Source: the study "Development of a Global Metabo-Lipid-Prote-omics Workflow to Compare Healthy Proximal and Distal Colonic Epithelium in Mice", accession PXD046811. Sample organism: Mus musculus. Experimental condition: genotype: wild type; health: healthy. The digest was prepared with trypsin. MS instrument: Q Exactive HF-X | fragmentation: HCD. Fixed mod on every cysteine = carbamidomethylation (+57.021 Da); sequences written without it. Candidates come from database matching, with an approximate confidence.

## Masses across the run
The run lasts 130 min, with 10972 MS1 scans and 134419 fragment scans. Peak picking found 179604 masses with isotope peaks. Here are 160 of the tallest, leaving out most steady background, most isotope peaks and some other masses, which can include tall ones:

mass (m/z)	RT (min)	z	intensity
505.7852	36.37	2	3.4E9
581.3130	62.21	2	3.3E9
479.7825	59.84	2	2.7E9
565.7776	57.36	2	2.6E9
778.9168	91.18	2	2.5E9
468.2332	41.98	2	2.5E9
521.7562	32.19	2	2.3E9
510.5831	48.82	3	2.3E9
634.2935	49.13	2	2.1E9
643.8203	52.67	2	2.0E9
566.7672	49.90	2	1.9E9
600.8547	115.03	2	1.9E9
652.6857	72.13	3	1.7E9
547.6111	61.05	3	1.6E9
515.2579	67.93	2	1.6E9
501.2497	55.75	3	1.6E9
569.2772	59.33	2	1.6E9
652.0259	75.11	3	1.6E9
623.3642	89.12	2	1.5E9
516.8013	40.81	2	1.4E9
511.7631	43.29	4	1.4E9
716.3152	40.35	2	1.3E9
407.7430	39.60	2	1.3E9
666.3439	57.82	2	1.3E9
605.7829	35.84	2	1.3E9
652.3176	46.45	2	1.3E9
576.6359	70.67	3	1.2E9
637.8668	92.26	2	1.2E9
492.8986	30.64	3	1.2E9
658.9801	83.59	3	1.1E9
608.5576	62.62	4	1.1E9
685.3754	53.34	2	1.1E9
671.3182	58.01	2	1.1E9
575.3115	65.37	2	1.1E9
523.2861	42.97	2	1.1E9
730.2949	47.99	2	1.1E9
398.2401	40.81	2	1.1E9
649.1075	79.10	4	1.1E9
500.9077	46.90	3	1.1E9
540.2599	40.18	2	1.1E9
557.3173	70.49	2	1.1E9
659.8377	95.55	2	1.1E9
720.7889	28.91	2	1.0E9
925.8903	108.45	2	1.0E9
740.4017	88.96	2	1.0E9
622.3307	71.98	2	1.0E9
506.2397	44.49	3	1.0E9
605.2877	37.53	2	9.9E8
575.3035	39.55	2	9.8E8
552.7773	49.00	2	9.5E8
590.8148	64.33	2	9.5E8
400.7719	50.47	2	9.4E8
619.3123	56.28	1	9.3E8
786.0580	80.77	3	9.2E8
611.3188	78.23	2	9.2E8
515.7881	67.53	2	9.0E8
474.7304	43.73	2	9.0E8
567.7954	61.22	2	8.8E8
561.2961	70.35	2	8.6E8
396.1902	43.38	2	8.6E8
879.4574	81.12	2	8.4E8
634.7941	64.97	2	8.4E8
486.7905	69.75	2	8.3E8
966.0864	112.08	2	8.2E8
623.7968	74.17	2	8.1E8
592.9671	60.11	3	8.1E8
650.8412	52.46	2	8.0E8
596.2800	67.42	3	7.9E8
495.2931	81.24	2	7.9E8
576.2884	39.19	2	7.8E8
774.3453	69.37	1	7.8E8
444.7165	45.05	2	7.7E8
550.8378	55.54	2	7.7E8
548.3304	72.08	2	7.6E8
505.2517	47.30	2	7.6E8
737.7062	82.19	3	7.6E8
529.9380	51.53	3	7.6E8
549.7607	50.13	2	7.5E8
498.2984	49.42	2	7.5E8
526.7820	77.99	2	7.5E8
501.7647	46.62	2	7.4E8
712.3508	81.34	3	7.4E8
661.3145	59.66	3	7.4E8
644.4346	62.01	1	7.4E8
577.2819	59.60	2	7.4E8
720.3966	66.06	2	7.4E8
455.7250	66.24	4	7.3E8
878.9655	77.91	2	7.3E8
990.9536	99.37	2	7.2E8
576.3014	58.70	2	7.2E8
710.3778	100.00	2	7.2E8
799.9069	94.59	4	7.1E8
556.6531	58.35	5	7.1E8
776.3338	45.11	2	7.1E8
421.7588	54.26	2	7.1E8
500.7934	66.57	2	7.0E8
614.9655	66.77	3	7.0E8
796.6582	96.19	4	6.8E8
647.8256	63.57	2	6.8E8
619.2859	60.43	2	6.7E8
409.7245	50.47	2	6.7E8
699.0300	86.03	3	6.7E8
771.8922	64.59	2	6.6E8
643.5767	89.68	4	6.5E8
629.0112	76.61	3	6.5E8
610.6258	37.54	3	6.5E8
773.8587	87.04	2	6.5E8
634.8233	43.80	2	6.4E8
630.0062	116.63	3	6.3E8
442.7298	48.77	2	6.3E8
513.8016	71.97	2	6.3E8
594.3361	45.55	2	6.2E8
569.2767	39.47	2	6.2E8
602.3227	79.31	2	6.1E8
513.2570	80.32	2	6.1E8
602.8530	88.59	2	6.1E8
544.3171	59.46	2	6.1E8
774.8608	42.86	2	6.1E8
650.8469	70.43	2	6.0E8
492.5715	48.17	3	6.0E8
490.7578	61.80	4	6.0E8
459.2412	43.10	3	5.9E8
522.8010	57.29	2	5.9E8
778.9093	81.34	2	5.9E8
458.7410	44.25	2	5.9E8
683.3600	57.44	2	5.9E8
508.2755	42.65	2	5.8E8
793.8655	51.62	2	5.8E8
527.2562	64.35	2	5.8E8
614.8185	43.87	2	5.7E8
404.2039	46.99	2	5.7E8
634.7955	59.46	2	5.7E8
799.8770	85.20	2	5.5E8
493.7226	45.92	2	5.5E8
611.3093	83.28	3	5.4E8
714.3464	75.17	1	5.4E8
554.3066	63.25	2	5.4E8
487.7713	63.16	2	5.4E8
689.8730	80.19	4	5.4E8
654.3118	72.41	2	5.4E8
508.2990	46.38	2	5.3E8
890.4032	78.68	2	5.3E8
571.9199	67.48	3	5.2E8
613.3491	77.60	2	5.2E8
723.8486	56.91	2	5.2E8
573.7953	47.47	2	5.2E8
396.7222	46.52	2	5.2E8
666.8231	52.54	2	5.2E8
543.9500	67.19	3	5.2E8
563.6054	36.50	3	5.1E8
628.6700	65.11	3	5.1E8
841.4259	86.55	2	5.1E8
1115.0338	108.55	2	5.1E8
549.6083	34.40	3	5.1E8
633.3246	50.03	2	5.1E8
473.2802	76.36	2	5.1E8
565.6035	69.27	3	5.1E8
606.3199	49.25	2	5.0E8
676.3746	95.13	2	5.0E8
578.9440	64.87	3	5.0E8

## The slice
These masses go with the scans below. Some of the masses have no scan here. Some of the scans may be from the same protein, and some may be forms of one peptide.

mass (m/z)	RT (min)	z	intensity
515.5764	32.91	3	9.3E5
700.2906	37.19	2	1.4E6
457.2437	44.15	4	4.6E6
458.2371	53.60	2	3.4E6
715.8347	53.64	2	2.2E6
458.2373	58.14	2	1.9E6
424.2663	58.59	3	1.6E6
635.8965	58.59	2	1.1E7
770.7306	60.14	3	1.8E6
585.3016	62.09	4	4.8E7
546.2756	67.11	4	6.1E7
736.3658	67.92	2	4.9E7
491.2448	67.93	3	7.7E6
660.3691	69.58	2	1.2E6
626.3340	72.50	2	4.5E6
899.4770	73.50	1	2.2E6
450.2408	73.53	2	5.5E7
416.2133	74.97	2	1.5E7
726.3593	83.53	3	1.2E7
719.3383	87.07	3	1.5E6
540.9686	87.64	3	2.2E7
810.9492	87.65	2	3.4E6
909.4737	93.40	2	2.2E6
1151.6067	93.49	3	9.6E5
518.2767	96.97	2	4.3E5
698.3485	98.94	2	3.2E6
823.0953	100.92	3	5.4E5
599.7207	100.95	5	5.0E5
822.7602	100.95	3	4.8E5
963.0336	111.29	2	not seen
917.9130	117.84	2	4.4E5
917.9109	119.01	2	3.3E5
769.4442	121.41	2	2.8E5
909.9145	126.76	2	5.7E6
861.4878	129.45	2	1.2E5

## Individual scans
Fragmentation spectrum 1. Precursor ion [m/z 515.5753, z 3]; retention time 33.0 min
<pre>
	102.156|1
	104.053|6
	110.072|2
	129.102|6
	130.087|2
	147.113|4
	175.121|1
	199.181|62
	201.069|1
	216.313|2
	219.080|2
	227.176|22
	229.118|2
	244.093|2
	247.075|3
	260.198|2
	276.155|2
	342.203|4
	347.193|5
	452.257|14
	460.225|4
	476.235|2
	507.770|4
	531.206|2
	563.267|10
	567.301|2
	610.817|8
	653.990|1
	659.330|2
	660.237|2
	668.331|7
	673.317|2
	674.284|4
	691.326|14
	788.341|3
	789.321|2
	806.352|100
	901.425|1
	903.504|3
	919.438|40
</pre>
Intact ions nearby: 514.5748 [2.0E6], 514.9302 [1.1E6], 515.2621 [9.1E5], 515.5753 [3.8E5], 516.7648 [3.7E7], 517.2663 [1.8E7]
Peak labels: none made
Possible identities: unidentified

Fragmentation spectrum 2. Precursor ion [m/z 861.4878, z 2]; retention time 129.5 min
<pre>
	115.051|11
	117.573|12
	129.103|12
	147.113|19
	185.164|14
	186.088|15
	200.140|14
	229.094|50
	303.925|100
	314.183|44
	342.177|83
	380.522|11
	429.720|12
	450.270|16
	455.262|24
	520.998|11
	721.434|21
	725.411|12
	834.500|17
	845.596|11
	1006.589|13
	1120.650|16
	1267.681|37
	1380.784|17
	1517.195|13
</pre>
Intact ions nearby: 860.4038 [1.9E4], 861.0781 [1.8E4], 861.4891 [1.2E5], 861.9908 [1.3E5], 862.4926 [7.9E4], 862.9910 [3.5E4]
Peak labels: 115.051 [b1], 129.103 [y1-H2O], 147.113 [y1], 229.094 [b2], 314.183 [a3], 342.177 [b3], 450.270 [y4], 455.262 [b4], 721.434 [y7], 834.500 [y8], 1006.589 [y10], 1120.650 [y11], 1267.681 [y12], 1380.784 [y13]
Possible identities:
- [+43.0058]-ANIIFNTALGTIFGVK | 0.85
Source protein: Sulfide:quinone oxidoreductase, mitochondrial (Sqor, Q9R112)

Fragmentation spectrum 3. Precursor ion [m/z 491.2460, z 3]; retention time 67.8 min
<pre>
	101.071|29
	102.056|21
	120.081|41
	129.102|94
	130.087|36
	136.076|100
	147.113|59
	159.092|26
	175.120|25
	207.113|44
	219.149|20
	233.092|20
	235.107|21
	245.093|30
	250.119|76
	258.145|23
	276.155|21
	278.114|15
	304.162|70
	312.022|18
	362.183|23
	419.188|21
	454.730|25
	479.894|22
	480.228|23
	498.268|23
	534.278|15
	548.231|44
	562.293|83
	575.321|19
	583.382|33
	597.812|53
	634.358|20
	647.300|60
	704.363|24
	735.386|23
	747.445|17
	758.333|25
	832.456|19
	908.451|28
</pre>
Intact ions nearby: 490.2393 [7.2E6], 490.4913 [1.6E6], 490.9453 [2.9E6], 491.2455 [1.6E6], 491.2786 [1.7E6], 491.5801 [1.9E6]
Peak labels: 102.056 [immonium E], 129.102 [y1-H2O], 130.087 [y1-NH3], 136.076 [immonium Y], 147.113 [y1], 159.092 [immonium W], 207.113 [internal YA-CO], 235.107 [internal YA], 250.119 [a2], 258.145 [y2-H2O], 276.155 [y2], 278.114 [b2], 498.268 [y7^2], 562.293 [y9^2], 575.321 [y4], 597.812 [y10^2], 704.363 [y5], 832.456 [y6]
Possible identities:
- NYAGAYKEWLEK | 0.99
Source protein: Thiosulfate sulfurtransferase (rhodanese)-like domain containing 1 (Tstd1, E9PY03)
Likely also present: LKEVLLQVEDER [z=3] - 175.120 [y1], 304.162 [y2], 419.188 [y3], 548.231 [y4], 583.382 [b5], 647.300 [y5]

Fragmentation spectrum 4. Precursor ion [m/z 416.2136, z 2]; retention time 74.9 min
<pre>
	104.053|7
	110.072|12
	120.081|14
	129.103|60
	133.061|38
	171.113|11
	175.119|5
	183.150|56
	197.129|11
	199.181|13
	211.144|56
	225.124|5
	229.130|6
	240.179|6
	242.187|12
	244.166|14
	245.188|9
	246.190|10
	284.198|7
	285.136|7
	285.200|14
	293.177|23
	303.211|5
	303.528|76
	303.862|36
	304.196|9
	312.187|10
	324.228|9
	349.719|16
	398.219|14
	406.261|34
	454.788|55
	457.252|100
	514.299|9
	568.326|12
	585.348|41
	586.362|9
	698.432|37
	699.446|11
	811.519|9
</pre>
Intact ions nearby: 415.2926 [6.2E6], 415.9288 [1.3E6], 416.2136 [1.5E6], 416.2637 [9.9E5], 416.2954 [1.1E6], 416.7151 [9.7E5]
Peak labels: 104.053 [immonium M], 110.072 [immonium H], 120.081 [immonium F], 133.061 [y1], 398.219 [b3], 568.326 [b5]
Possible identities:
- LFHLGMN | 0.90
Source protein: Sulfide:quinone oxidoreductase, mitochondrial (Sqor, Q9R112)

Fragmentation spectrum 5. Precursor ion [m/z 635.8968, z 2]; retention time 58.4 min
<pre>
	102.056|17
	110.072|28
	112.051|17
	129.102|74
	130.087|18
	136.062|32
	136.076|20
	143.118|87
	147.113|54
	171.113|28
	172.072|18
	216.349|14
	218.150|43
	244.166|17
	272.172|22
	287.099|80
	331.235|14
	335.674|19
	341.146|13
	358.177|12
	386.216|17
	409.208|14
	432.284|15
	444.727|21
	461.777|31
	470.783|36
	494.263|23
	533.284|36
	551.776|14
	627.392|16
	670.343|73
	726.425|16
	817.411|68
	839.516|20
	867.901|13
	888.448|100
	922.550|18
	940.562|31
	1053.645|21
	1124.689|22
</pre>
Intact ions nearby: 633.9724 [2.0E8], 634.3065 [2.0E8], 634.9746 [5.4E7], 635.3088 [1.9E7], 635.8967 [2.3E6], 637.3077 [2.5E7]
Peak labels: 129.102 [y1-H2O], 130.087 [y1-NH3], 147.113 [y1], 218.150 [y2], 331.235 [y3], 432.284 [y4], 461.777 [b9-H2O^2], 470.783 [b9^2], 627.392 [parent-NH3^2], 726.425 [b7], 839.516 [b8], 922.550 [b9-H2O], 940.562 [b9], 1053.645 [b10], 1124.689 [b11]
Possible identities:
- RIIAANSITLAK | 0.90
Source protein: Inositol monophosphatase 1 (Impa1, O55023)

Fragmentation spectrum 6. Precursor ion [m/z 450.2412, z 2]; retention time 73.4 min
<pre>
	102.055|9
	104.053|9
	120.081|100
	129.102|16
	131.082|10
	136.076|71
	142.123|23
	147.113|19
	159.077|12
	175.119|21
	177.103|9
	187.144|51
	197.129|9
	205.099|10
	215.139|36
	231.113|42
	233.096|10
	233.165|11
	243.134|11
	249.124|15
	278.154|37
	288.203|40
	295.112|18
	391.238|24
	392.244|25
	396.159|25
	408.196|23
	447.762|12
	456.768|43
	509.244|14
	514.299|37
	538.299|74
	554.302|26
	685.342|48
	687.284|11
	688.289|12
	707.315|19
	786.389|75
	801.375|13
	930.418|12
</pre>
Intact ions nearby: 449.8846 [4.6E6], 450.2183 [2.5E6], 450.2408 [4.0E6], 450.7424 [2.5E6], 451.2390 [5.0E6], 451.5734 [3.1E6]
Peak labels: 104.053 [immonium M], 129.102 [y1-H2O], 136.076 [immonium Y], 147.113 [y1], 187.144 [a2], 197.129 [b2-H2O], 215.139 [b2], 278.154 [y2], 391.238 [y3], 396.159 [internal TMY], 408.196 [internal MYL], 509.244 [b4], 554.302 [y4], 685.342 [y5], 786.389 [y6]
Possible identities:
- ITMYLMK | 0.99
Source protein: Sulfide:quinone oxidoreductase, mitochondrial (Sqor, Q9R112)

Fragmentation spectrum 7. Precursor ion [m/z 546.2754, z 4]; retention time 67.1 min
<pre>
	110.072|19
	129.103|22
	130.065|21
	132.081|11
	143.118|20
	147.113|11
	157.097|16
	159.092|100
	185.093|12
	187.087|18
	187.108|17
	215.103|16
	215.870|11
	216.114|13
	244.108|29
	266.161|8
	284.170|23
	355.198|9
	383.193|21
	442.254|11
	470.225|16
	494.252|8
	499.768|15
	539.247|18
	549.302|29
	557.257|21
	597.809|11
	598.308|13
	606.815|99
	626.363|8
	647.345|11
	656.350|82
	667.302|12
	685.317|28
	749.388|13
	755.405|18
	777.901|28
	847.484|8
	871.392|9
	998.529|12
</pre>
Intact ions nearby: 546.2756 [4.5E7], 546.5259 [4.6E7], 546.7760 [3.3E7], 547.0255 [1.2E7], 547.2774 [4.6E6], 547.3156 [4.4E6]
Peak labels: 110.072 [immonium H], 129.103 [y1-H2O], 147.113 [y1], 157.097 [a2], 159.092 [immonium W], 185.093 [b2], 187.108 [internal VD-CO], 215.103 [internal VD], 216.114 [internal GW-CO], 244.108 [internal GW], 266.161 [y2-H2O], 284.170 [y2], 355.198 [b4], 383.193 [internal PVAD], 442.254 [y7^2], 470.225 [b5], 499.768 [y8^2], 539.247 [b6-H2O], 549.302 [y9^2], 557.257 [b6], 597.809 [y10-H2O^2], 598.308 [y10-NH3^2], 606.815 [y10^2], 626.363 [y5], 647.345 [y11-H2O^2], 656.350 [y11^2], 667.302 [b8-H2O], 685.317 [b8], 749.388 [y12^2], 755.405 [y6], 777.901 [y13^2], 871.392 [b9], 998.529 [y8]
Possible identities:
- SPVADSAGWVDVDKETLQHK | 0.98
Source protein: Sulfide:quinone oxidoreductase, mitochondrial (Sqor, Q9R112)

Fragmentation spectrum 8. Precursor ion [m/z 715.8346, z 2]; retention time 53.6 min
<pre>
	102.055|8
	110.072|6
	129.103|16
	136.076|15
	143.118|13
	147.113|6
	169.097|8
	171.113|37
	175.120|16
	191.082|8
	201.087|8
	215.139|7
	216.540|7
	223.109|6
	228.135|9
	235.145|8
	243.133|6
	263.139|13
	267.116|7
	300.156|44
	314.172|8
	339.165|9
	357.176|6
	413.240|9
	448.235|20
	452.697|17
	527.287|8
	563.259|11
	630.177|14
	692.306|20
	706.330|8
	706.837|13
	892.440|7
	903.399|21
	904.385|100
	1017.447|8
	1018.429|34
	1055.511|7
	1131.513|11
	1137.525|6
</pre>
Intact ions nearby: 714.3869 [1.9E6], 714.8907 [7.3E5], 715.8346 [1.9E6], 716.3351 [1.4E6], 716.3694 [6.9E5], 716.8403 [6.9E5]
Peak labels: 102.055 [immonium E], 143.118 [a2], 171.113 [b2], 175.120 [y1], 201.087 [internal AE], 215.139 [internal EL-CO], 228.135 [internal LN], 243.133 [internal EL], 300.156 [b3], 314.172 [internal AEL], 339.165 [internal ELN-H2O], 357.176 [internal ELN], 413.240 [b4], 448.235 [y3], 452.697 [y7^2], 527.287 [b5], 563.259 [y4], 692.306 [y5], 904.385 [y7], 1018.429 [y8], 1131.513 [y9]
Possible identities:
- VAELNPDEN[+0.9840]CIR | 0.99
Source protein: Sulfide:quinone oxidoreductase, mitochondrial (Sqor, Q9R112)

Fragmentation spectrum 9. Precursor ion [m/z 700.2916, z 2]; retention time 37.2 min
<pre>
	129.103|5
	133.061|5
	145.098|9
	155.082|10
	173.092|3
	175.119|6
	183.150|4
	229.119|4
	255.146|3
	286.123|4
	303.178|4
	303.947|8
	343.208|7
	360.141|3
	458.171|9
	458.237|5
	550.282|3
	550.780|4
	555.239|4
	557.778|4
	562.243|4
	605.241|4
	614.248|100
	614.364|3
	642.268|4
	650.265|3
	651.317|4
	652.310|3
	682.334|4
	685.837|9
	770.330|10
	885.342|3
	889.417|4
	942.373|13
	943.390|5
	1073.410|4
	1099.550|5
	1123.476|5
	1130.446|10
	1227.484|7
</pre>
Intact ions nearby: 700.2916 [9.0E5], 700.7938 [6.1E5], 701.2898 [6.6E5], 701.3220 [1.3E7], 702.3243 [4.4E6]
Peak labels: 145.098 [a2], 155.082 [b2-H2O], 173.092 [b2], 175.119 [y1], 286.123 [internal PGM], 458.171 [internal PGMGD], 555.239 [y4], 605.241 [y11-H2O^2], 614.248 [y11^2], 642.268 [y5], 770.330 [y6], 885.342 [y7], 942.373 [y8], 1073.410 [y9], 1130.446 [y10], 1227.484 [y11]
Possible identities:
- TAPGMGDQSGCYR | 0.99
Source protein: RNA-binding protein 14 (Gm21992, F7BGR7) (or a close relative)

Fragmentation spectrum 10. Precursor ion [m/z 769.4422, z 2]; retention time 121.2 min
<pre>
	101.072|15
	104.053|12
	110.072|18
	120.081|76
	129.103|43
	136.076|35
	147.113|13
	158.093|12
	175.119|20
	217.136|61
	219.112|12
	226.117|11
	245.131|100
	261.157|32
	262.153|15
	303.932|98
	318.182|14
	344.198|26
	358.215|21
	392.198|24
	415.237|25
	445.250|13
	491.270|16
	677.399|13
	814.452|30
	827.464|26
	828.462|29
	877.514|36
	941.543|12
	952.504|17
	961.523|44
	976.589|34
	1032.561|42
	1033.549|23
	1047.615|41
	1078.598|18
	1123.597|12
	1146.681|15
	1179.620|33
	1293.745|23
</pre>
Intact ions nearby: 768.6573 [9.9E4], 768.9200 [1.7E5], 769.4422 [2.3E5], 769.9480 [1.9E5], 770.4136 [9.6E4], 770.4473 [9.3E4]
Peak labels: 120.081 [immonium F], 129.103 [y1-H2O], 147.113 [y1], 217.136 [a2], 245.131 [b2], 261.157 [y2], 318.182 [internal FVA], 344.198 [internal PFV], 392.198 [b3], 415.237 [internal PFVA], 491.270 [b4], 677.399 [y6], 877.514 [y8], 976.589 [y9], 1047.615 [y10], 1146.681 [y11], 1293.745 [y12]
Possible identities:
- FPFVAVSIGFLVNK | 0.99
Source protein: Inositol monophosphatase 1 (Impa1, O55023)
Likely also present: MLLFAFANALAQAR [z=2] - 175.119 [y1], 358.215 [b3], 445.250 [y4], 814.452 [y8], 961.523 [y9], 1032.561 [y10]

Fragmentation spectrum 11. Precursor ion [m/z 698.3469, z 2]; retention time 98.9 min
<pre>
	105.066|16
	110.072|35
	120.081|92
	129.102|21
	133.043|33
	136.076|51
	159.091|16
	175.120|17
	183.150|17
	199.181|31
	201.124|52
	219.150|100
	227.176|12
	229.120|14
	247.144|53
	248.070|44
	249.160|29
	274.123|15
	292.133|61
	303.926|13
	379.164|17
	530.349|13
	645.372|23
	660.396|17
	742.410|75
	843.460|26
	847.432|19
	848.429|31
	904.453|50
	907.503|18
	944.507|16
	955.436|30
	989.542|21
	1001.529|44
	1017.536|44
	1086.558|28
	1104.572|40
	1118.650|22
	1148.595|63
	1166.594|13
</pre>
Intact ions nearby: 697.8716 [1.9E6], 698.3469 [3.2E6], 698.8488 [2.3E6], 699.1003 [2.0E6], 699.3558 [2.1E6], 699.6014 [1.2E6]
Peak labels: 120.081 [immonium F], 133.043 [immonium C(cam)], 274.123 [y2-H2O], 292.133 [y2], 379.164 [y3], 530.349 [b4], 645.372 [b5], 847.432 [b7], 904.453 [b8], 989.542 [a9], 1017.536 [b9], 1086.558 [b10-H2O], 1104.572 [b10]
Possible identities:
- RFLLDSDGLSCL | 0.90
Source protein: Large ribosomal subunit protein mL46 (Mrpl46, Q9EQI8)

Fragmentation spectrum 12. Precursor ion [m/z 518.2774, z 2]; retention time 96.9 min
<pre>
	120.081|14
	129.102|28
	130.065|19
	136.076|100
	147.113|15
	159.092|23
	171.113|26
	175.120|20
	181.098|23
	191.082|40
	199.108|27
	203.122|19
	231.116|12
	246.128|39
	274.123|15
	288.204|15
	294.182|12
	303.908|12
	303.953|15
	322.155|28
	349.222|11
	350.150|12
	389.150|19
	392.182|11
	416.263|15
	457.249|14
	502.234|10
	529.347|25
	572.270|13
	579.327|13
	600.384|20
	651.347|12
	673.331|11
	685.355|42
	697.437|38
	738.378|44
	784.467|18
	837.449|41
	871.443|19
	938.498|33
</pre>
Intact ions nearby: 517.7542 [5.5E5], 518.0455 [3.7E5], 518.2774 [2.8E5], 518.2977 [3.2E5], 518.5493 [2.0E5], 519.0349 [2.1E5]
Peak labels: 120.081 [immonium F], 171.113 [a2], 175.120 [y1], 181.098 [b2-H2O], 199.108 [b2], 288.204 [y2], 651.347 [y5], 738.378 [y6], 837.449 [y7], 938.498 [y8]
Possible identities:
- PTVSFSELR | 0.99
Source protein: Thiosulfate sulfurtransferase (rhodanese)-like domain containing 1 (Tstd1, E9PY03)

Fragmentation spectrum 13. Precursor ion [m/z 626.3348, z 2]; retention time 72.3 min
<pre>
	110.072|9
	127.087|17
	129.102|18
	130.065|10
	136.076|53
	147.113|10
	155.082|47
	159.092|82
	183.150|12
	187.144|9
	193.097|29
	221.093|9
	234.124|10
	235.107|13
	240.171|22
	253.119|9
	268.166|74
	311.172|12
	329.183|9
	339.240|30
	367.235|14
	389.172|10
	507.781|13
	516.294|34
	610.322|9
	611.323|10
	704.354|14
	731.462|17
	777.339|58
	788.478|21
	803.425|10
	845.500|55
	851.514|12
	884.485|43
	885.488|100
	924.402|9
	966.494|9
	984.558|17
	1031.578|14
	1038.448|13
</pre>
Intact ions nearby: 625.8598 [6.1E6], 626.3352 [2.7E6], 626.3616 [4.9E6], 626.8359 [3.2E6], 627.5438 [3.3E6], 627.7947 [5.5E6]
Peak labels: 129.102 [y1-H2O], 136.076 [immonium Y], 147.113 [y1], 159.092 [immonium W], 193.097 [a2], 221.093 [b2], 507.781 [y9-NH3^2], 516.294 [y9^2], 731.462 [y6], 788.478 [y7], 845.500 [y8], 1031.578 [y9]
Possible identities:
- GYWGGPAFLRK | 0.99
Source protein: Sulfide:quinone oxidoreductase, mitochondrial (Sqor, Q9R112)
Likely also present: LTNFPEMMNR [z=2] - 329.183 [b3], 777.339 [y6], 924.402 [y7], 1038.448 [y8]

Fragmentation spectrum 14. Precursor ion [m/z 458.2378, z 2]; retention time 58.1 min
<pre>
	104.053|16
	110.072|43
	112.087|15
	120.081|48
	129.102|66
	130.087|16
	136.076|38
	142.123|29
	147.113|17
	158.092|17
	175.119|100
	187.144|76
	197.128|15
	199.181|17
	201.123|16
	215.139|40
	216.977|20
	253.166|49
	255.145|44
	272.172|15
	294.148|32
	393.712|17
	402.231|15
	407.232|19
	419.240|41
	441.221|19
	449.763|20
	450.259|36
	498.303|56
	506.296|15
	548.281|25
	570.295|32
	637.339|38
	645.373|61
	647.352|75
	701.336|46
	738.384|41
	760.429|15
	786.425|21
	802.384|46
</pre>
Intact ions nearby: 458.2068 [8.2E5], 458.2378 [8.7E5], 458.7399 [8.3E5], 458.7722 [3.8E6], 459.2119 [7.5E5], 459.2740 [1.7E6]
Relative to scan 6, this peptide measures about 15.99 Da heavier. The peaks in common include scan 6's b2 and y1. Shifted by that mass: that scan's y2 to 294.148, y3 to 407.232, y4 to 570.295, y5 to 701.336, y6 to 802.384.
Peak labels: 104.053 [immonium M], 129.102 [y1-H2O], 130.087 [y1-NH3], 136.076 [immonium Y], 147.113 [y1], 187.144 [a2], 197.128 [b2-H2O], 215.139 [b2], 294.148 [y2], 407.232 [y3], 506.296 [y4-CH4SO], 570.295 [y4], 637.339 [y5-CH4SO], 701.336 [y5], 738.384 [y6-CH4SO], 802.384 [y6]
Possible identities:
- ITMYLM[+15.9949]K | 0.99
Source protein: Sulfide:quinone oxidoreductase, mitochondrial (Sqor, Q9R112)
Likely also present: LRVEFPR [z=2] - 175.119 [y1], 272.172 [y2], 419.240 [y3], 498.303 [b4], 548.281 [y4], 645.373 [b5], 647.352 [y5]

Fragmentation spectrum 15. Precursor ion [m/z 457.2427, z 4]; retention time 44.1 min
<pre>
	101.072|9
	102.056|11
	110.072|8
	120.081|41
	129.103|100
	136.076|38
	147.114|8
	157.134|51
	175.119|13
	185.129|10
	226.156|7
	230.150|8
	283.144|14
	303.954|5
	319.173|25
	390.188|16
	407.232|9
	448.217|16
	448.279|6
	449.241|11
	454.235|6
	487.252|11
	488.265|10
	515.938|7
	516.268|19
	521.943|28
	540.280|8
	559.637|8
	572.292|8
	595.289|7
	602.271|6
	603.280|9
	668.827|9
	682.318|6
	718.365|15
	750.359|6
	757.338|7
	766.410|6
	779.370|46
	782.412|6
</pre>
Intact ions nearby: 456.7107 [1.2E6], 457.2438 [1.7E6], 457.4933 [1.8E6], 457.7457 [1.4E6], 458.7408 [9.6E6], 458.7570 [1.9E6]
Peak labels: none made
Possible identities: no reliable match

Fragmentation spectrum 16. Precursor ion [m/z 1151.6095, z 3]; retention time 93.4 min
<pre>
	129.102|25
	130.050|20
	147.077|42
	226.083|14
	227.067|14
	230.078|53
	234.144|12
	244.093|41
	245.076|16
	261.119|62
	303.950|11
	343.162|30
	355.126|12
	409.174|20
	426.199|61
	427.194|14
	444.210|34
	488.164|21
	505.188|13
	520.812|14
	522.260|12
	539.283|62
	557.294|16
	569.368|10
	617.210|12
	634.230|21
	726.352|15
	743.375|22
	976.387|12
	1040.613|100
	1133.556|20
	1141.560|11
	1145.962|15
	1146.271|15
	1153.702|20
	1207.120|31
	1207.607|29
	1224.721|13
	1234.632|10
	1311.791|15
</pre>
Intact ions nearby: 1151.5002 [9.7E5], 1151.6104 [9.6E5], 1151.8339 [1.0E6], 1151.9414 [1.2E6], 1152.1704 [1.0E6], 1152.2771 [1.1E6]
Peak labels: 129.102 [y1-H2O], 234.144 [y2], 520.812 [y10^2], 569.368 [b5], 1040.613 [y10], 1141.560 [b21-H2O^2], 1153.702 [y11], 1207.120 [b22^2], 1224.721 [y12], 1234.632 [y23^2]
Possible identities:
- VLKEVESVTPEHCIFASNTSALPINQIAAVSK | 0.60
Source protein: Trifunctional enzyme subunit alpha, mitochondrial (Hadha, Q8BMS1), if the peptide is right
Likely also present: DNLTLWTSDMQGDGEEQNKEALQDVEDENQ [z=3] - 147.077 [y1], 230.078 [b2], 261.119 [y2], 343.162 [b3], 444.210 [b4], 505.188 [y4], 557.294 [b5], 634.230 [y5], 743.375 [b6], 976.387 [y8]

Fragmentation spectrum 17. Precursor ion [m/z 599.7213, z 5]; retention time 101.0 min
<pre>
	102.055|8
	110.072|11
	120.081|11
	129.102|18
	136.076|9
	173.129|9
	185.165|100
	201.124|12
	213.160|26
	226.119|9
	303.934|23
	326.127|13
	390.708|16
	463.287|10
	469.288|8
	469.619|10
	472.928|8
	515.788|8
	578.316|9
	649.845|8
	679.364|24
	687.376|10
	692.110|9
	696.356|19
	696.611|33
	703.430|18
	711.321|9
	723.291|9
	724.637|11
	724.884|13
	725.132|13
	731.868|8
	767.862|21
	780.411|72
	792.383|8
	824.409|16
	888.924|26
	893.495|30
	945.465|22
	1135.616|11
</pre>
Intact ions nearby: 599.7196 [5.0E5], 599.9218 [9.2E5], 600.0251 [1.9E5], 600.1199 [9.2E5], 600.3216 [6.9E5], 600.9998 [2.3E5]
Peak labels: 102.055 [immonium E], 110.072 [immonium H], 120.081 [immonium F], 129.102 [y1-H2O], 136.076 [immonium Y], 185.165 [a2], 213.160 [b2], 326.127 [internal GMH], 390.708 [y7^2], 463.287 [y4], 578.316 [y5], 679.364 [y6], 687.376 [y18^3], 780.411 [y7], 893.495 [y8], 1135.616 [y10]
Possible identities:
- VIGMHYFSPVDKMQLLEIITTDKTSK | 0.90
Source protein: Trifunctional enzyme subunit alpha, mitochondrial (Hadha, Q8BMS1)

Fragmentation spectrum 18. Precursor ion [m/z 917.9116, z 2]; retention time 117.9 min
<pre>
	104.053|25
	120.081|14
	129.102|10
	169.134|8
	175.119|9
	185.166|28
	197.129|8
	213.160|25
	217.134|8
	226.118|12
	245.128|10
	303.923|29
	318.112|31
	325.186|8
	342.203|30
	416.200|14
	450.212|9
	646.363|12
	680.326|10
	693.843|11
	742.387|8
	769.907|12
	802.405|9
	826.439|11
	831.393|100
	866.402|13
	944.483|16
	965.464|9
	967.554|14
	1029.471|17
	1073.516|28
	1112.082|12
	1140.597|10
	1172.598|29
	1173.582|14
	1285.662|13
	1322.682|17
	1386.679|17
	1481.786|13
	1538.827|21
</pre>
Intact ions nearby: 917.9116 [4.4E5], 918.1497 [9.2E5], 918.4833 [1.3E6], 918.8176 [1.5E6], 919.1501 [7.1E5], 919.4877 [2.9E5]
Peak labels: 104.053 [immonium M], 120.081 [immonium F], 175.119 [y1], 318.112 [b3], 680.326 [y5], 693.843 [y10^2], 802.405 [y6-CH4SO], 866.402 [y6], 1029.471 [y7], 1322.682 [y10-CH4SO], 1386.679 [y10]
Possible identities:
- ADMMPFLYWNMM[+15.9949]LR | 0.45
- ADMMPFLYWNM[+15.9949]MLR | 0.45
Source protein: Sulfide:quinone oxidoreductase, mitochondrial (Sqor, Q9R112)

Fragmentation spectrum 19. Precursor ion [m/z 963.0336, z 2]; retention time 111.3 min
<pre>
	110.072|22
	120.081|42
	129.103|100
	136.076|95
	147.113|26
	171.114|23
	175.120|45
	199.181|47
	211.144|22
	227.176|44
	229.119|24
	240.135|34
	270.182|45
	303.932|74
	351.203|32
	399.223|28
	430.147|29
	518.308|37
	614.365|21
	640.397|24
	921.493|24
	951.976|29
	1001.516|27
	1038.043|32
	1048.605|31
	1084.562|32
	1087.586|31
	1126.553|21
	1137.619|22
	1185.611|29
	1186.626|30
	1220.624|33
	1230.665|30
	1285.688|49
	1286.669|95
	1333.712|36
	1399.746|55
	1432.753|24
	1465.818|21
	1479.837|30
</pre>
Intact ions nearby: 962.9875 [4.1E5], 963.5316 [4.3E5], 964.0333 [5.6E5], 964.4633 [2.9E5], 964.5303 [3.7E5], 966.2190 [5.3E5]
Peak labels: 120.081 [immonium F], 136.076 [immonium Y], 171.114 [b2], 175.120 [y1], 270.182 [b3], 399.223 [b4], 518.308 [y4], 640.397 [b6]
Possible identities:
- GLVEKLTTYAMTVPFVR | 0.90
Source protein: Trifunctional enzyme subunit alpha, mitochondrial (Hadha, Q8BMS1)

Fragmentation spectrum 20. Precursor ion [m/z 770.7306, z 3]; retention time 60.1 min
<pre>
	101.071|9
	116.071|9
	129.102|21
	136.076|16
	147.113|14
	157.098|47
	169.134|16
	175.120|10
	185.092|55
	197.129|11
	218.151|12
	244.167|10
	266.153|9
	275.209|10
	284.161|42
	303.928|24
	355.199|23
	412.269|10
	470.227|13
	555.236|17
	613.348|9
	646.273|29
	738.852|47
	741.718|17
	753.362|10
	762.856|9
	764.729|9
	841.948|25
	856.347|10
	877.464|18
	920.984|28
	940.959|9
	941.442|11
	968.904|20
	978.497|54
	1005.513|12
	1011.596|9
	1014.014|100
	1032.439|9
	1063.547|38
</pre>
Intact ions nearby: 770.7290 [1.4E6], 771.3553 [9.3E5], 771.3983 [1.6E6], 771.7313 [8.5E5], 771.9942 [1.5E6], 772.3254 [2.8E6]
Relative to scan 7, this peptide measures about 128.10 Da heavier. Shared peaks include scan 7's b2, b4, b5 and y1. Shifted by that mass, divided by the ion's charge: scan 7's y2 to 412.269 (y3 here), y9^2 to 613.348 (y10^2 here), y13^2 to 841.948 (y14^2 here).
Peak labels: 101.071 [immonium Q], 129.102 [y1-H2O], 147.113 [y1], 157.098 [a2], 169.134 [internal PV-CO], 185.092 [b2], 197.129 [internal PV], 266.153 [b3-H2O], 275.209 [y2], 284.161 [b3], 355.199 [b4], 412.269 [y3], 470.227 [b5], 613.348 [y10^2], 741.718 [y20^3], 764.729 [parent-H2O^3], 841.948 [y14^2], 877.464 [y15^2], 920.984 [y16^2], 940.959 [b18-H2O^2], 941.442 [b18-NH3^2], 978.497 [y17^2], 1005.513 [y18-NH3^2], 1011.596 [y8], 1014.014 [y18^2], 1063.547 [y19^2]
Possible identities:
- SPVADSAGWVDVDKETLQHKK | 0.99
Source protein: Sulfide:quinone oxidoreductase, mitochondrial (Sqor, Q9R112)

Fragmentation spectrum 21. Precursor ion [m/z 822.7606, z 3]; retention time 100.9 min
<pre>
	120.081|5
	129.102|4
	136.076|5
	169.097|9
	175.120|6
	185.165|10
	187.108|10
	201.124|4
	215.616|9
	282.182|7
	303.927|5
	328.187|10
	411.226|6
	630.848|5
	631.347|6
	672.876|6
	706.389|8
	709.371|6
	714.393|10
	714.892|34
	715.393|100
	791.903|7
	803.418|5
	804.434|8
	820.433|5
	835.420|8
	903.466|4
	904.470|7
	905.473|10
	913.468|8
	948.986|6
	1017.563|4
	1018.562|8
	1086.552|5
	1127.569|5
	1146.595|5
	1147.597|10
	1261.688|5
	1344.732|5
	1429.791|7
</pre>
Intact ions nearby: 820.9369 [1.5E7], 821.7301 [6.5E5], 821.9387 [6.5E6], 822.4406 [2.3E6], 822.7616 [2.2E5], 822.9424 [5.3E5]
Peak labels: 175.120 [y1], 185.165 [a2], 328.187 [b3], 791.903 [y14^2], 835.420 [y15^2], 904.470 [y17-H2O^2], 913.468 [y17^2], 948.986 [y18^2], 1086.552 [y10], 1127.569 [y21^2], 1146.595 [b22^2]
Possible identities:
- LVDLEAGVSPWNVSHSILETSGR | 0.90
Source protein: Rab11 family-interacting protein 1 (Rab11fip1, E9Q8L9)

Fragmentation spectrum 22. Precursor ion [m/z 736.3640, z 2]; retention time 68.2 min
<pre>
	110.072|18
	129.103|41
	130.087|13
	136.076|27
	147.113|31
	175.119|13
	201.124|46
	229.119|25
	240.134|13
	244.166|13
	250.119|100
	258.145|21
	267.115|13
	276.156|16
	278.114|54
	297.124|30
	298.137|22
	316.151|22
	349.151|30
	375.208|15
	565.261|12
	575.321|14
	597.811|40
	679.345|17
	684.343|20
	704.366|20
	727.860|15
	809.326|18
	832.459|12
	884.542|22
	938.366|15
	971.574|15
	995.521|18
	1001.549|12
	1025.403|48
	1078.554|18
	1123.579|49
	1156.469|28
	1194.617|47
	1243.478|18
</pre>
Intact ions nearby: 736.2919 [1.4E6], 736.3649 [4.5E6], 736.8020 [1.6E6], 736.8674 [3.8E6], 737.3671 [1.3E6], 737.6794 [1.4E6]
The same neutral mass as scan 3, in a different charge state and at about the same time. Shared peaks include that scan's b2, y1, y2, y4, y5, y6 and y10^2.
Peak labels: 129.103 [y1-H2O], 130.087 [y1-NH3], 136.076 [immonium Y], 147.113 [y1], 250.119 [a2], 258.145 [y2-H2O], 276.156 [y2], 278.114 [b2], 349.151 [b3], 575.321 [y4], 597.811 [y10^2], 679.345 [y11^2], 704.366 [y5], 832.459 [y6], 995.521 [y7], 1123.579 [y9], 1194.617 [y10]
Possible identities:
- NYAGAYKEWLEK | 0.99
Source protein: Thiosulfate sulfurtransferase (rhodanese)-like domain containing 1 (Tstd1, E9PY03)
Likely also present: DLSMSEEDQMMR [z=2] - 175.119 [y1], 229.119 [b2], 316.151 [b3], 565.261 [y4], 809.326 [y6], 938.366 [y7], 1025.403 [y8], 1243.478 [y10]

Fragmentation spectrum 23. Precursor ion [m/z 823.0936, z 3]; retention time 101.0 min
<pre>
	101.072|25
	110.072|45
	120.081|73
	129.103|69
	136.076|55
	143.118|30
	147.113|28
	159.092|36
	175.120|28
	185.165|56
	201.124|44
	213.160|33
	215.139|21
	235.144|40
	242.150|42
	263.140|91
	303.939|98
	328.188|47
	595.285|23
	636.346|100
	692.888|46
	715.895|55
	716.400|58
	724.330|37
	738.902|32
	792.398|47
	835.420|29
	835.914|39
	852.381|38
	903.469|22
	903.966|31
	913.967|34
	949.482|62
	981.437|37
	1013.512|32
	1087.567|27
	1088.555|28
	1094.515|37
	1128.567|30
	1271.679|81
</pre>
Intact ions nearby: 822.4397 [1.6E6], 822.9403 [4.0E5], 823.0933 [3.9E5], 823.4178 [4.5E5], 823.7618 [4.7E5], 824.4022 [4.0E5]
Against scan 21, the neutral mass is about 1.00 Da heavier. Shared peaks include that scan's b3 and y1. Shifted by that mass, divided by the ion's charge: scan 21's y14^2 to 792.398, y15^2 to 835.914, y17^2 to 913.967, y18^2 to 949.482.
Peak labels: 110.072 [immonium H], 159.092 [immonium W], 175.120 [y1], 185.165 [a2], 213.160 [b2], 328.188 [b3], 792.398 [y14^2], 835.914 [y15^2], 903.469 [b17^2], 903.966 [b17^2 isotope], 913.967 [y17^2], 949.482 [y18^2]
Possible identities:
- LVDLEAGVSPWN[+0.9840]VSHSILETSGR | 0.75
Source protein: Rab11 family-interacting protein 1 (Rab11fip1, E9Q8L9), if the peptide is right

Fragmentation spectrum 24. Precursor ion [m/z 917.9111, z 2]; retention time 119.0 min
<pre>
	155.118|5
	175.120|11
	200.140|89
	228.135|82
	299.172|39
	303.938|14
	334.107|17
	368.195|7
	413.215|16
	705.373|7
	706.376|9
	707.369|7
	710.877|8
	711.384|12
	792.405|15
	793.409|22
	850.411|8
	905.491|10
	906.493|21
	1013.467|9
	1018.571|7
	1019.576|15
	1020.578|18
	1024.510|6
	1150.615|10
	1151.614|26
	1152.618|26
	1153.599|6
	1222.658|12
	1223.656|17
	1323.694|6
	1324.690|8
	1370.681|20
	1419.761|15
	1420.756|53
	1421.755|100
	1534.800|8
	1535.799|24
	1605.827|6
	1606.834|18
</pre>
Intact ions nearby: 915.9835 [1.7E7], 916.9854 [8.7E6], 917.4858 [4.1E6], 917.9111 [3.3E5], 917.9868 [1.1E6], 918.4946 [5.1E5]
Peak labels: 175.120 [y1], 334.107 [b3], 850.411 [y6], 1013.467 [y7], 1370.681 [y10]
Possible identities:
- ADM[+15.9949]MPFLYWNMMLR | 0.85
Source protein: Sulfide:quinone oxidoreductase, mitochondrial (Sqor, Q9R112)

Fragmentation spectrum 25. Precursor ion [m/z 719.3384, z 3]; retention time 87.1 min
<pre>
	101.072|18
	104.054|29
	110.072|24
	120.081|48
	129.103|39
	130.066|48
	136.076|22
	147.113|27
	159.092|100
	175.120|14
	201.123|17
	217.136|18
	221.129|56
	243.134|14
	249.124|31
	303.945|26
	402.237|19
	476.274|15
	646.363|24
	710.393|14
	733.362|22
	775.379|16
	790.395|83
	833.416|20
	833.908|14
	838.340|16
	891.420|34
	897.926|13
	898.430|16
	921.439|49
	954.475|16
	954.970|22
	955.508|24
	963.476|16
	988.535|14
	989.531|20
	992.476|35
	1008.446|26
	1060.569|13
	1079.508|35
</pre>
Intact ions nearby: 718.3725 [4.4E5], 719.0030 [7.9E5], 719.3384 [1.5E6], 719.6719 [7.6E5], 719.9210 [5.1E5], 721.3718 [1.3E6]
Peak labels: 101.072 [immonium Q], 104.054 [immonium M], 120.081 [immonium F], 129.103 [y1-H2O], 147.113 [y1], 159.092 [immonium W], 201.123 [internal TV], 249.124 [b5-H2O^2], 476.274 [y4], 790.395 [y7], 891.420 [b9], 921.439 [y8], 992.476 [y9], 1079.508 [y10]
Possible identities:
- DKAEAFASAWSAMGQETVEK | 0.90
Source protein: COMM domain-containing protein 10 (Commd10, Q8JZY2)

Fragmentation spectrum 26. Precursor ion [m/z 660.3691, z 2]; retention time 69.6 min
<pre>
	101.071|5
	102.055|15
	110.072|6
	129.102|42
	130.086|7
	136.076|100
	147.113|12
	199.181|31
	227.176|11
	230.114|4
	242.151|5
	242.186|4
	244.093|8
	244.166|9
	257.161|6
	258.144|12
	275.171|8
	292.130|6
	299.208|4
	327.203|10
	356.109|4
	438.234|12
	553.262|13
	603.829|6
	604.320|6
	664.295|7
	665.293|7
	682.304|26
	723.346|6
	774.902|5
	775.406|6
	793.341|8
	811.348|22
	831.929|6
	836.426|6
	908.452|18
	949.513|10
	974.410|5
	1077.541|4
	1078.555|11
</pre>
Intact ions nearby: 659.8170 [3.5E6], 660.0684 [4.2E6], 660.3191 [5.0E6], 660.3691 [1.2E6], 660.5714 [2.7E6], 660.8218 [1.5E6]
Peak labels: 102.055 [immonium E], 129.102 [y1-H2O], 130.086 [y1-NH3], 136.076 [immonium Y], 147.113 [y1], 242.186 [b2], 244.166 [y2], 299.208 [b3], 603.829 [y11^2], 665.293 [internal PEGFAY], 908.452 [y8], 1078.555 [y10]
Possible identities:
- IKGLPEGFAYPK | 0.90
Source protein: Sulfide:quinone oxidoreductase, mitochondrial (Sqor, Q9R112)
Likely also present: LLTQHENIKNEIDNYEEDYQK [z=4] - 227.176 [b2], 275.171 [y2], 438.234 [y3], 553.262 [y4], 682.304 [y5], 811.348 [y6], 836.426 [b7], 949.513 [b8], 974.410 [y7]

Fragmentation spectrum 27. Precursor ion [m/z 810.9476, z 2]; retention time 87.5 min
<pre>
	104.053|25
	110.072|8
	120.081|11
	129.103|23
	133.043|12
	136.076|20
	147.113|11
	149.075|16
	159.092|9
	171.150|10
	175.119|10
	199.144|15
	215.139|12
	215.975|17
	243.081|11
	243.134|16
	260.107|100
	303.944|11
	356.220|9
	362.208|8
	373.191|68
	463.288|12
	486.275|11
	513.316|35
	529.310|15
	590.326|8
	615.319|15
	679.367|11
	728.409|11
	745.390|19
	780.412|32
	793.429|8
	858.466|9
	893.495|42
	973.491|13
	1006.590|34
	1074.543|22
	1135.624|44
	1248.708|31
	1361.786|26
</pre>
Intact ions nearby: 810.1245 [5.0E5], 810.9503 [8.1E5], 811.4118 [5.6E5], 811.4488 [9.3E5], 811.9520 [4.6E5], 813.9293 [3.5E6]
Against scan 17, this peptide measures about 1373.69 Da lighter. Shared peaks include scan 17's y4, y6, y7, y8 and y10.
Peak labels: 104.053 [immonium M], 129.103 [y1-H2O], 147.113 [y1], 215.139 [internal IT], 243.081 [b2-NH3], 243.134 [internal LE], 260.107 [b2], 356.220 [internal LLE], 373.191 [b3], 463.288 [y4], 486.275 [b4], 615.319 [b5], 679.367 [y6], 728.409 [b6], 780.412 [y7], 893.495 [y8], 1006.590 [y9], 1135.624 [y10], 1248.708 [y11], 1361.786 [y12]
Possible identities:
- MQLLEIITTDKTSK | 0.99
Source protein: Trifunctional enzyme subunit alpha, mitochondrial (Hadha, Q8BMS1)
Likely also present: VVYWTDISEPSIGR [z=2] - 175.119 [y1], 199.144 [b2], 362.208 [b3], 529.310 [y5], 745.390 [y7], 858.466 [y8], 1074.543 [y10]

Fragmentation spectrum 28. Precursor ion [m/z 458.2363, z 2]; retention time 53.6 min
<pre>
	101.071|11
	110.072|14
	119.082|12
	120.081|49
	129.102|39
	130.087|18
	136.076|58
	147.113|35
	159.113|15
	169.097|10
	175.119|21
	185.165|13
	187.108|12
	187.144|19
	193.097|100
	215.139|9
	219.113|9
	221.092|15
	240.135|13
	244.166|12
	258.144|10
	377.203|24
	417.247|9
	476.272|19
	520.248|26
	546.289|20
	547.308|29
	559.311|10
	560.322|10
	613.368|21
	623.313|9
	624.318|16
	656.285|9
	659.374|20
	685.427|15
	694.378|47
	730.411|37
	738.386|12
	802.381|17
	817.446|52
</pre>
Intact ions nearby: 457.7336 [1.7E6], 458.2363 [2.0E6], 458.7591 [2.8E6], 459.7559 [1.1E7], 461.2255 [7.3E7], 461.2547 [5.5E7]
Peak labels: 120.081 [immonium F], 129.102 [y1-H2O], 130.087 [y1-NH3], 136.076 [immonium Y], 147.113 [y1], 193.097 [a2], 219.113 [internal FA], 221.092 [b2], 258.144 [y2-H2O], 377.203 [y3], 476.272 [y4], 547.308 [y5], 694.378 [y6]
Possible identities:
- GYFAVTEK isolated at M+1 | 0.90
- ITM[+15.9949]YLMK | 0.05
Likely also present: VSALEIER [z=2] - 175.119 [y1], 187.108 [b2], 417.247 [y3], 546.289 [y4], 659.374 [y5], 730.411 [y6], 817.446 [y7]

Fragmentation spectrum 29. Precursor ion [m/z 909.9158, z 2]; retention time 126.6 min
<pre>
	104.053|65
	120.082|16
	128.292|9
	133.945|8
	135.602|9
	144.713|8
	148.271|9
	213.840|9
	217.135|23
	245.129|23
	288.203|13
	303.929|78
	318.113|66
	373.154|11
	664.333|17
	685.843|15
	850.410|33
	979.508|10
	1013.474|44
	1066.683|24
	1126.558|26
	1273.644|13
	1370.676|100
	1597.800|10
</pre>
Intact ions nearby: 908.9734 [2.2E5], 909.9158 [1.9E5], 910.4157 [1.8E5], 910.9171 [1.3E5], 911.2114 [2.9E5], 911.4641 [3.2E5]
Against scan 24, this peptide measures about 15.99 Da lighter. The peaks in common include that scan's y6, y7 and y10. Moved by the same mass: scan 24's b3 to 318.113.
Peak labels: 104.053 [immonium M], 120.082 [immonium F], 217.135 [internal PF-CO], 245.129 [internal PF], 288.203 [y2], 318.113 [b3], 664.333 [y5], 685.843 [y10^2], 850.410 [y6], 1013.474 [y7], 1126.558 [y8], 1370.676 [y10]
Possible identities:
- ADMMPFLYWNMMLR | 0.99
Source protein: Sulfide:quinone oxidoreductase, mitochondrial (Sqor, Q9R112)

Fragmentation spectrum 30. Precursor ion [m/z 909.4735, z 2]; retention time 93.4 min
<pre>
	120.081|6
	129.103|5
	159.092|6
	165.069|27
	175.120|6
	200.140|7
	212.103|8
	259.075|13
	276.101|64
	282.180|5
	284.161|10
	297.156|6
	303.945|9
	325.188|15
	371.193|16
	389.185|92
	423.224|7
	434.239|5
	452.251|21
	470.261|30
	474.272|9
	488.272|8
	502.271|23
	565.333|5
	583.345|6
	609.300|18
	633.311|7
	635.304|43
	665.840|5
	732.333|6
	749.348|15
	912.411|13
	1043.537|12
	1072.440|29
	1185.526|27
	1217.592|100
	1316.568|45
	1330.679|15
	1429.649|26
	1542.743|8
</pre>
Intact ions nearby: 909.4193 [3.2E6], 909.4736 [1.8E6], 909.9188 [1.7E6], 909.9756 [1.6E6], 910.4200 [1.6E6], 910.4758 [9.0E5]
Peak labels: 159.092 [immonium W], 175.120 [y1], 284.161 [b3-H2O], 371.193 [b4-H2O], 470.261 [b5-H2O], 488.272 [b5], 583.345 [b6-H2O], 609.300 [y10^2], 665.840 [y11^2], 732.333 [y5-NH3], 749.348 [y5], 1217.592 [y10], 1330.679 [y11]
Possible identities:
- STLSVIPSGVQW[+31.9898]IQDR | 0.35
Source protein: Sulfide:quinone oxidoreductase, mitochondrial (Sqor, Q9R112), if the peptide is right

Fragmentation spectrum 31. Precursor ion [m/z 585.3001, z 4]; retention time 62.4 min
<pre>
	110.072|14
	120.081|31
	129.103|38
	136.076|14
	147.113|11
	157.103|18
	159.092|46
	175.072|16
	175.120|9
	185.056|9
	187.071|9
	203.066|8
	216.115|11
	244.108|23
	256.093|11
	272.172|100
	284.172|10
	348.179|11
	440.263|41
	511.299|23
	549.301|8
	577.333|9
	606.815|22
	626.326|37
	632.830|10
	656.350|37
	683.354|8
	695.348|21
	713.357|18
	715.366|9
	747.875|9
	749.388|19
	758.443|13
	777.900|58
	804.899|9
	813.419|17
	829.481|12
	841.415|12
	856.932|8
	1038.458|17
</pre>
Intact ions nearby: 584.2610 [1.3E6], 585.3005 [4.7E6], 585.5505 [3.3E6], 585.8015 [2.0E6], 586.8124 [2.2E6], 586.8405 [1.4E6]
Relative to scan 7, this peptide measures about 156.10 Da heavier. The peaks in common include that scan's y1, y2, y9^2, y10^2, y11^2, y12^2 and y13^2. Moved by the same mass: scan 7's b4 to 511.299 (b5 here), b5 to 626.326 (b6 here), b6 to 713.357 (b7 here), b8 to 841.415 (b9 here).
Peak labels: 110.072 [immonium H], 129.103 [y1-H2O], 147.113 [y1], 159.092 [immonium W], 175.072 [internal DS-CO], 185.056 [internal DS-H2O], 187.071 [internal AD], 203.066 [internal DS], 216.115 [internal GW-CO], 244.108 [internal GW], 284.172 [y2], 348.179 [b7-H2O^2], 440.263 [b4], 511.299 [b5], 549.301 [y9^2], 606.815 [y10^2], 626.326 [b6], 656.350 [y11^2], 695.348 [b7-H2O], 713.357 [b7], 749.388 [y12^2], 777.900 [y13^2], 804.899 [y14-NH3^2], 813.419 [y14^2], 841.415 [b9]
Possible identities:
- RSPVADSAGWVDVDKETLQHK | 0.99
Source protein: Sulfide:quinone oxidoreductase, mitochondrial (Sqor, Q9R112)

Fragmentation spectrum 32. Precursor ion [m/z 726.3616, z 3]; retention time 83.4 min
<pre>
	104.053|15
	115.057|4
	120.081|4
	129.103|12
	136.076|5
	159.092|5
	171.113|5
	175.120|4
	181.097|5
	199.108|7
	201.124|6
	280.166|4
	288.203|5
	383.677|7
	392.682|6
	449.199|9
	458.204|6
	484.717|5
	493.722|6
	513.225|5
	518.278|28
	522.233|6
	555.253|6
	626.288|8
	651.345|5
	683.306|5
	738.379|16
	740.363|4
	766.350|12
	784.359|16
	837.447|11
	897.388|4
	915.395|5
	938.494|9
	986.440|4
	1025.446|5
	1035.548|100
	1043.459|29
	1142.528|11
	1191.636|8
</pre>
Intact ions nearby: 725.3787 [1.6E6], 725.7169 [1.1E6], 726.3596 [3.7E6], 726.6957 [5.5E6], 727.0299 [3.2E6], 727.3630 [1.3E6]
Against scan 12, the neutral mass is about 1141.52 Da heavier. Recurring here: scan 12's y1, y2, y5, y6, y7 and y8.
Peak labels: 104.053 [immonium M], 120.081 [immonium F], 171.113 [internal PT-CO], 175.120 [y1], 181.097 [internal PT-H2O], 199.108 [internal PT], 201.124 [internal TV], 288.203 [y2], 383.677 [b9-H2O^2], 392.682 [b9^2], 449.199 [b10-H2O^2], 458.204 [b10^2], 484.717 [b11-H2O^2], 493.722 [b11^2], 513.225 [b12-H2O^2], 518.278 [y9^2], 522.233 [b12^2], 555.253 [b6], 626.288 [b7], 651.345 [y5], 683.306 [b8], 738.379 [y6], 766.350 [b9-H2O], 784.359 [b9], 837.447 [y7], 897.388 [b10-H2O], 915.395 [b10], 938.494 [y8], 986.440 [b11], 1025.446 [b12-H2O], 1035.548 [y9], 1043.459 [b12], 1142.528 [b13], 1191.636 [y11]
Possible identities:
- SHTSAAAGTMAGVPTVSFSELR | 0.99
Source protein: Thiosulfate sulfurtransferase (rhodanese)-like domain containing 1 (Tstd1, E9PY03)

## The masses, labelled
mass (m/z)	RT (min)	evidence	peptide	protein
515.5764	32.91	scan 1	unknown	-
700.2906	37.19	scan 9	TAPGMGDQSGCYR	RNA-binding protein 14 (F7BGR7) (or a close relative)
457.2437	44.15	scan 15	unknown	-
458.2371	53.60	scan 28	GYFAVTEK isolated at M+1	-
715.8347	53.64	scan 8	VAELNPDEN[+0.9840]CIR	Sqor
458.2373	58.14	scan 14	ITMYLM[+15.9949]K	Sqor
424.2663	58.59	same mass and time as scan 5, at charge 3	RIIAANSITLAK	Impa1
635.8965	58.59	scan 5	RIIAANSITLAK	Impa1
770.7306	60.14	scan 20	SPVADSAGWVDVDKETLQHKK	Sqor
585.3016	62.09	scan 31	RSPVADSAGWVDVDKETLQHK	Sqor
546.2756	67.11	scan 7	SPVADSAGWVDVDKETLQHK	Sqor
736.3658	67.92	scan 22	NYAGAYKEWLEK	Tstd1
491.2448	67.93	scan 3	NYAGAYKEWLEK	Tstd1
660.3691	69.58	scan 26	IKGLPEGFAYPK	Sqor
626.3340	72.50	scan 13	GYWGGPAFLRK	Sqor
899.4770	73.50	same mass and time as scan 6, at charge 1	ITMYLMK	Sqor
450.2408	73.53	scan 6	ITMYLMK	Sqor
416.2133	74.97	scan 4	LFHLGMN	Sqor
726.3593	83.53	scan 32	SHTSAAAGTMAGVPTVSFSELR	Tstd1
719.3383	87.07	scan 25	DKAEAFASAWSAMGQETVEK	Commd10
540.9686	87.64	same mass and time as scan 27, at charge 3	MQLLEIITTDKTSK	Hadha
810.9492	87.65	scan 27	MQLLEIITTDKTSK	Hadha
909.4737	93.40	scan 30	STLSVIPSGVQW[+31.9898]IQDR (only a guess)	Sqor, if the peptide is right
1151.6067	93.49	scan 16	VLKEVESVTPEHCIFASNTSALPINQIAAVSK (uncertain)	Hadha, if the peptide is right
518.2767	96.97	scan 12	PTVSFSELR	Tstd1
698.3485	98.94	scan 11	RFLLDSDGLSCL	Mrpl46
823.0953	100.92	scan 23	LVDLEAGVSPWN[+0.9840]VSHSILETSGR (uncertain)	Rab11fip1, if the peptide is right
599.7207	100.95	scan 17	VIGMHYFSPVDKMQLLEIITTDKTSK	Hadha
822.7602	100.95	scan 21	LVDLEAGVSPWNVSHSILETSGR	Rab11fip1
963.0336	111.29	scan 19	GLVEKLTTYAMTVPFVR	Hadha
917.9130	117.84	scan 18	ADMMPFLYWNMM[+15.9949]LR (site uncertain)	Sqor
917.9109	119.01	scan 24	ADM[+15.9949]MPFLYWNMMLR	Sqor
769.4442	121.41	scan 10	FPFVAVSIGFLVNK	Impa1
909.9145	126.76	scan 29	ADMMPFLYWNMMLR	Sqor
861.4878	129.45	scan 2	[+43.0058]-ANIIFNTALGTIFGVK	Sqor

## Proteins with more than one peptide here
- Scans 2, 4, 6, 7, 8, 13, 14, 18, 20, 24, 26, 29 and 31: 10 peptides of Sulfide:quinone oxidoreductase, mitochondrial (Sqor, Q9R112). These scans cover residues 118-129, 154-165, 225-240, 306-327 and 412-450 of its 450 residues. Scan 30 may belong here too.
- Scans 3, 12, 22 and 32: 3 peptides of Thiosulfate sulfurtransferase (rhodanese)-like domain containing 1 (Tstd1, E9PY03). These scans cover residues 10-31 and 120-131 of its 133 residues.
- Scans 5 and 10: 2 peptides of Inositol monophosphatase 1 (Impa1, O55023). These scans cover residues 102-115 and 249-260 of its 277 residues.
- Scans 17, 19 and 27: 3 peptides of Trifunctional enzyme subunit alpha, mitochondrial (Hadha, Q8BMS1). These scans cover residues 263-279 and 494-519 of its 763 residues. Scan 16 may belong here too.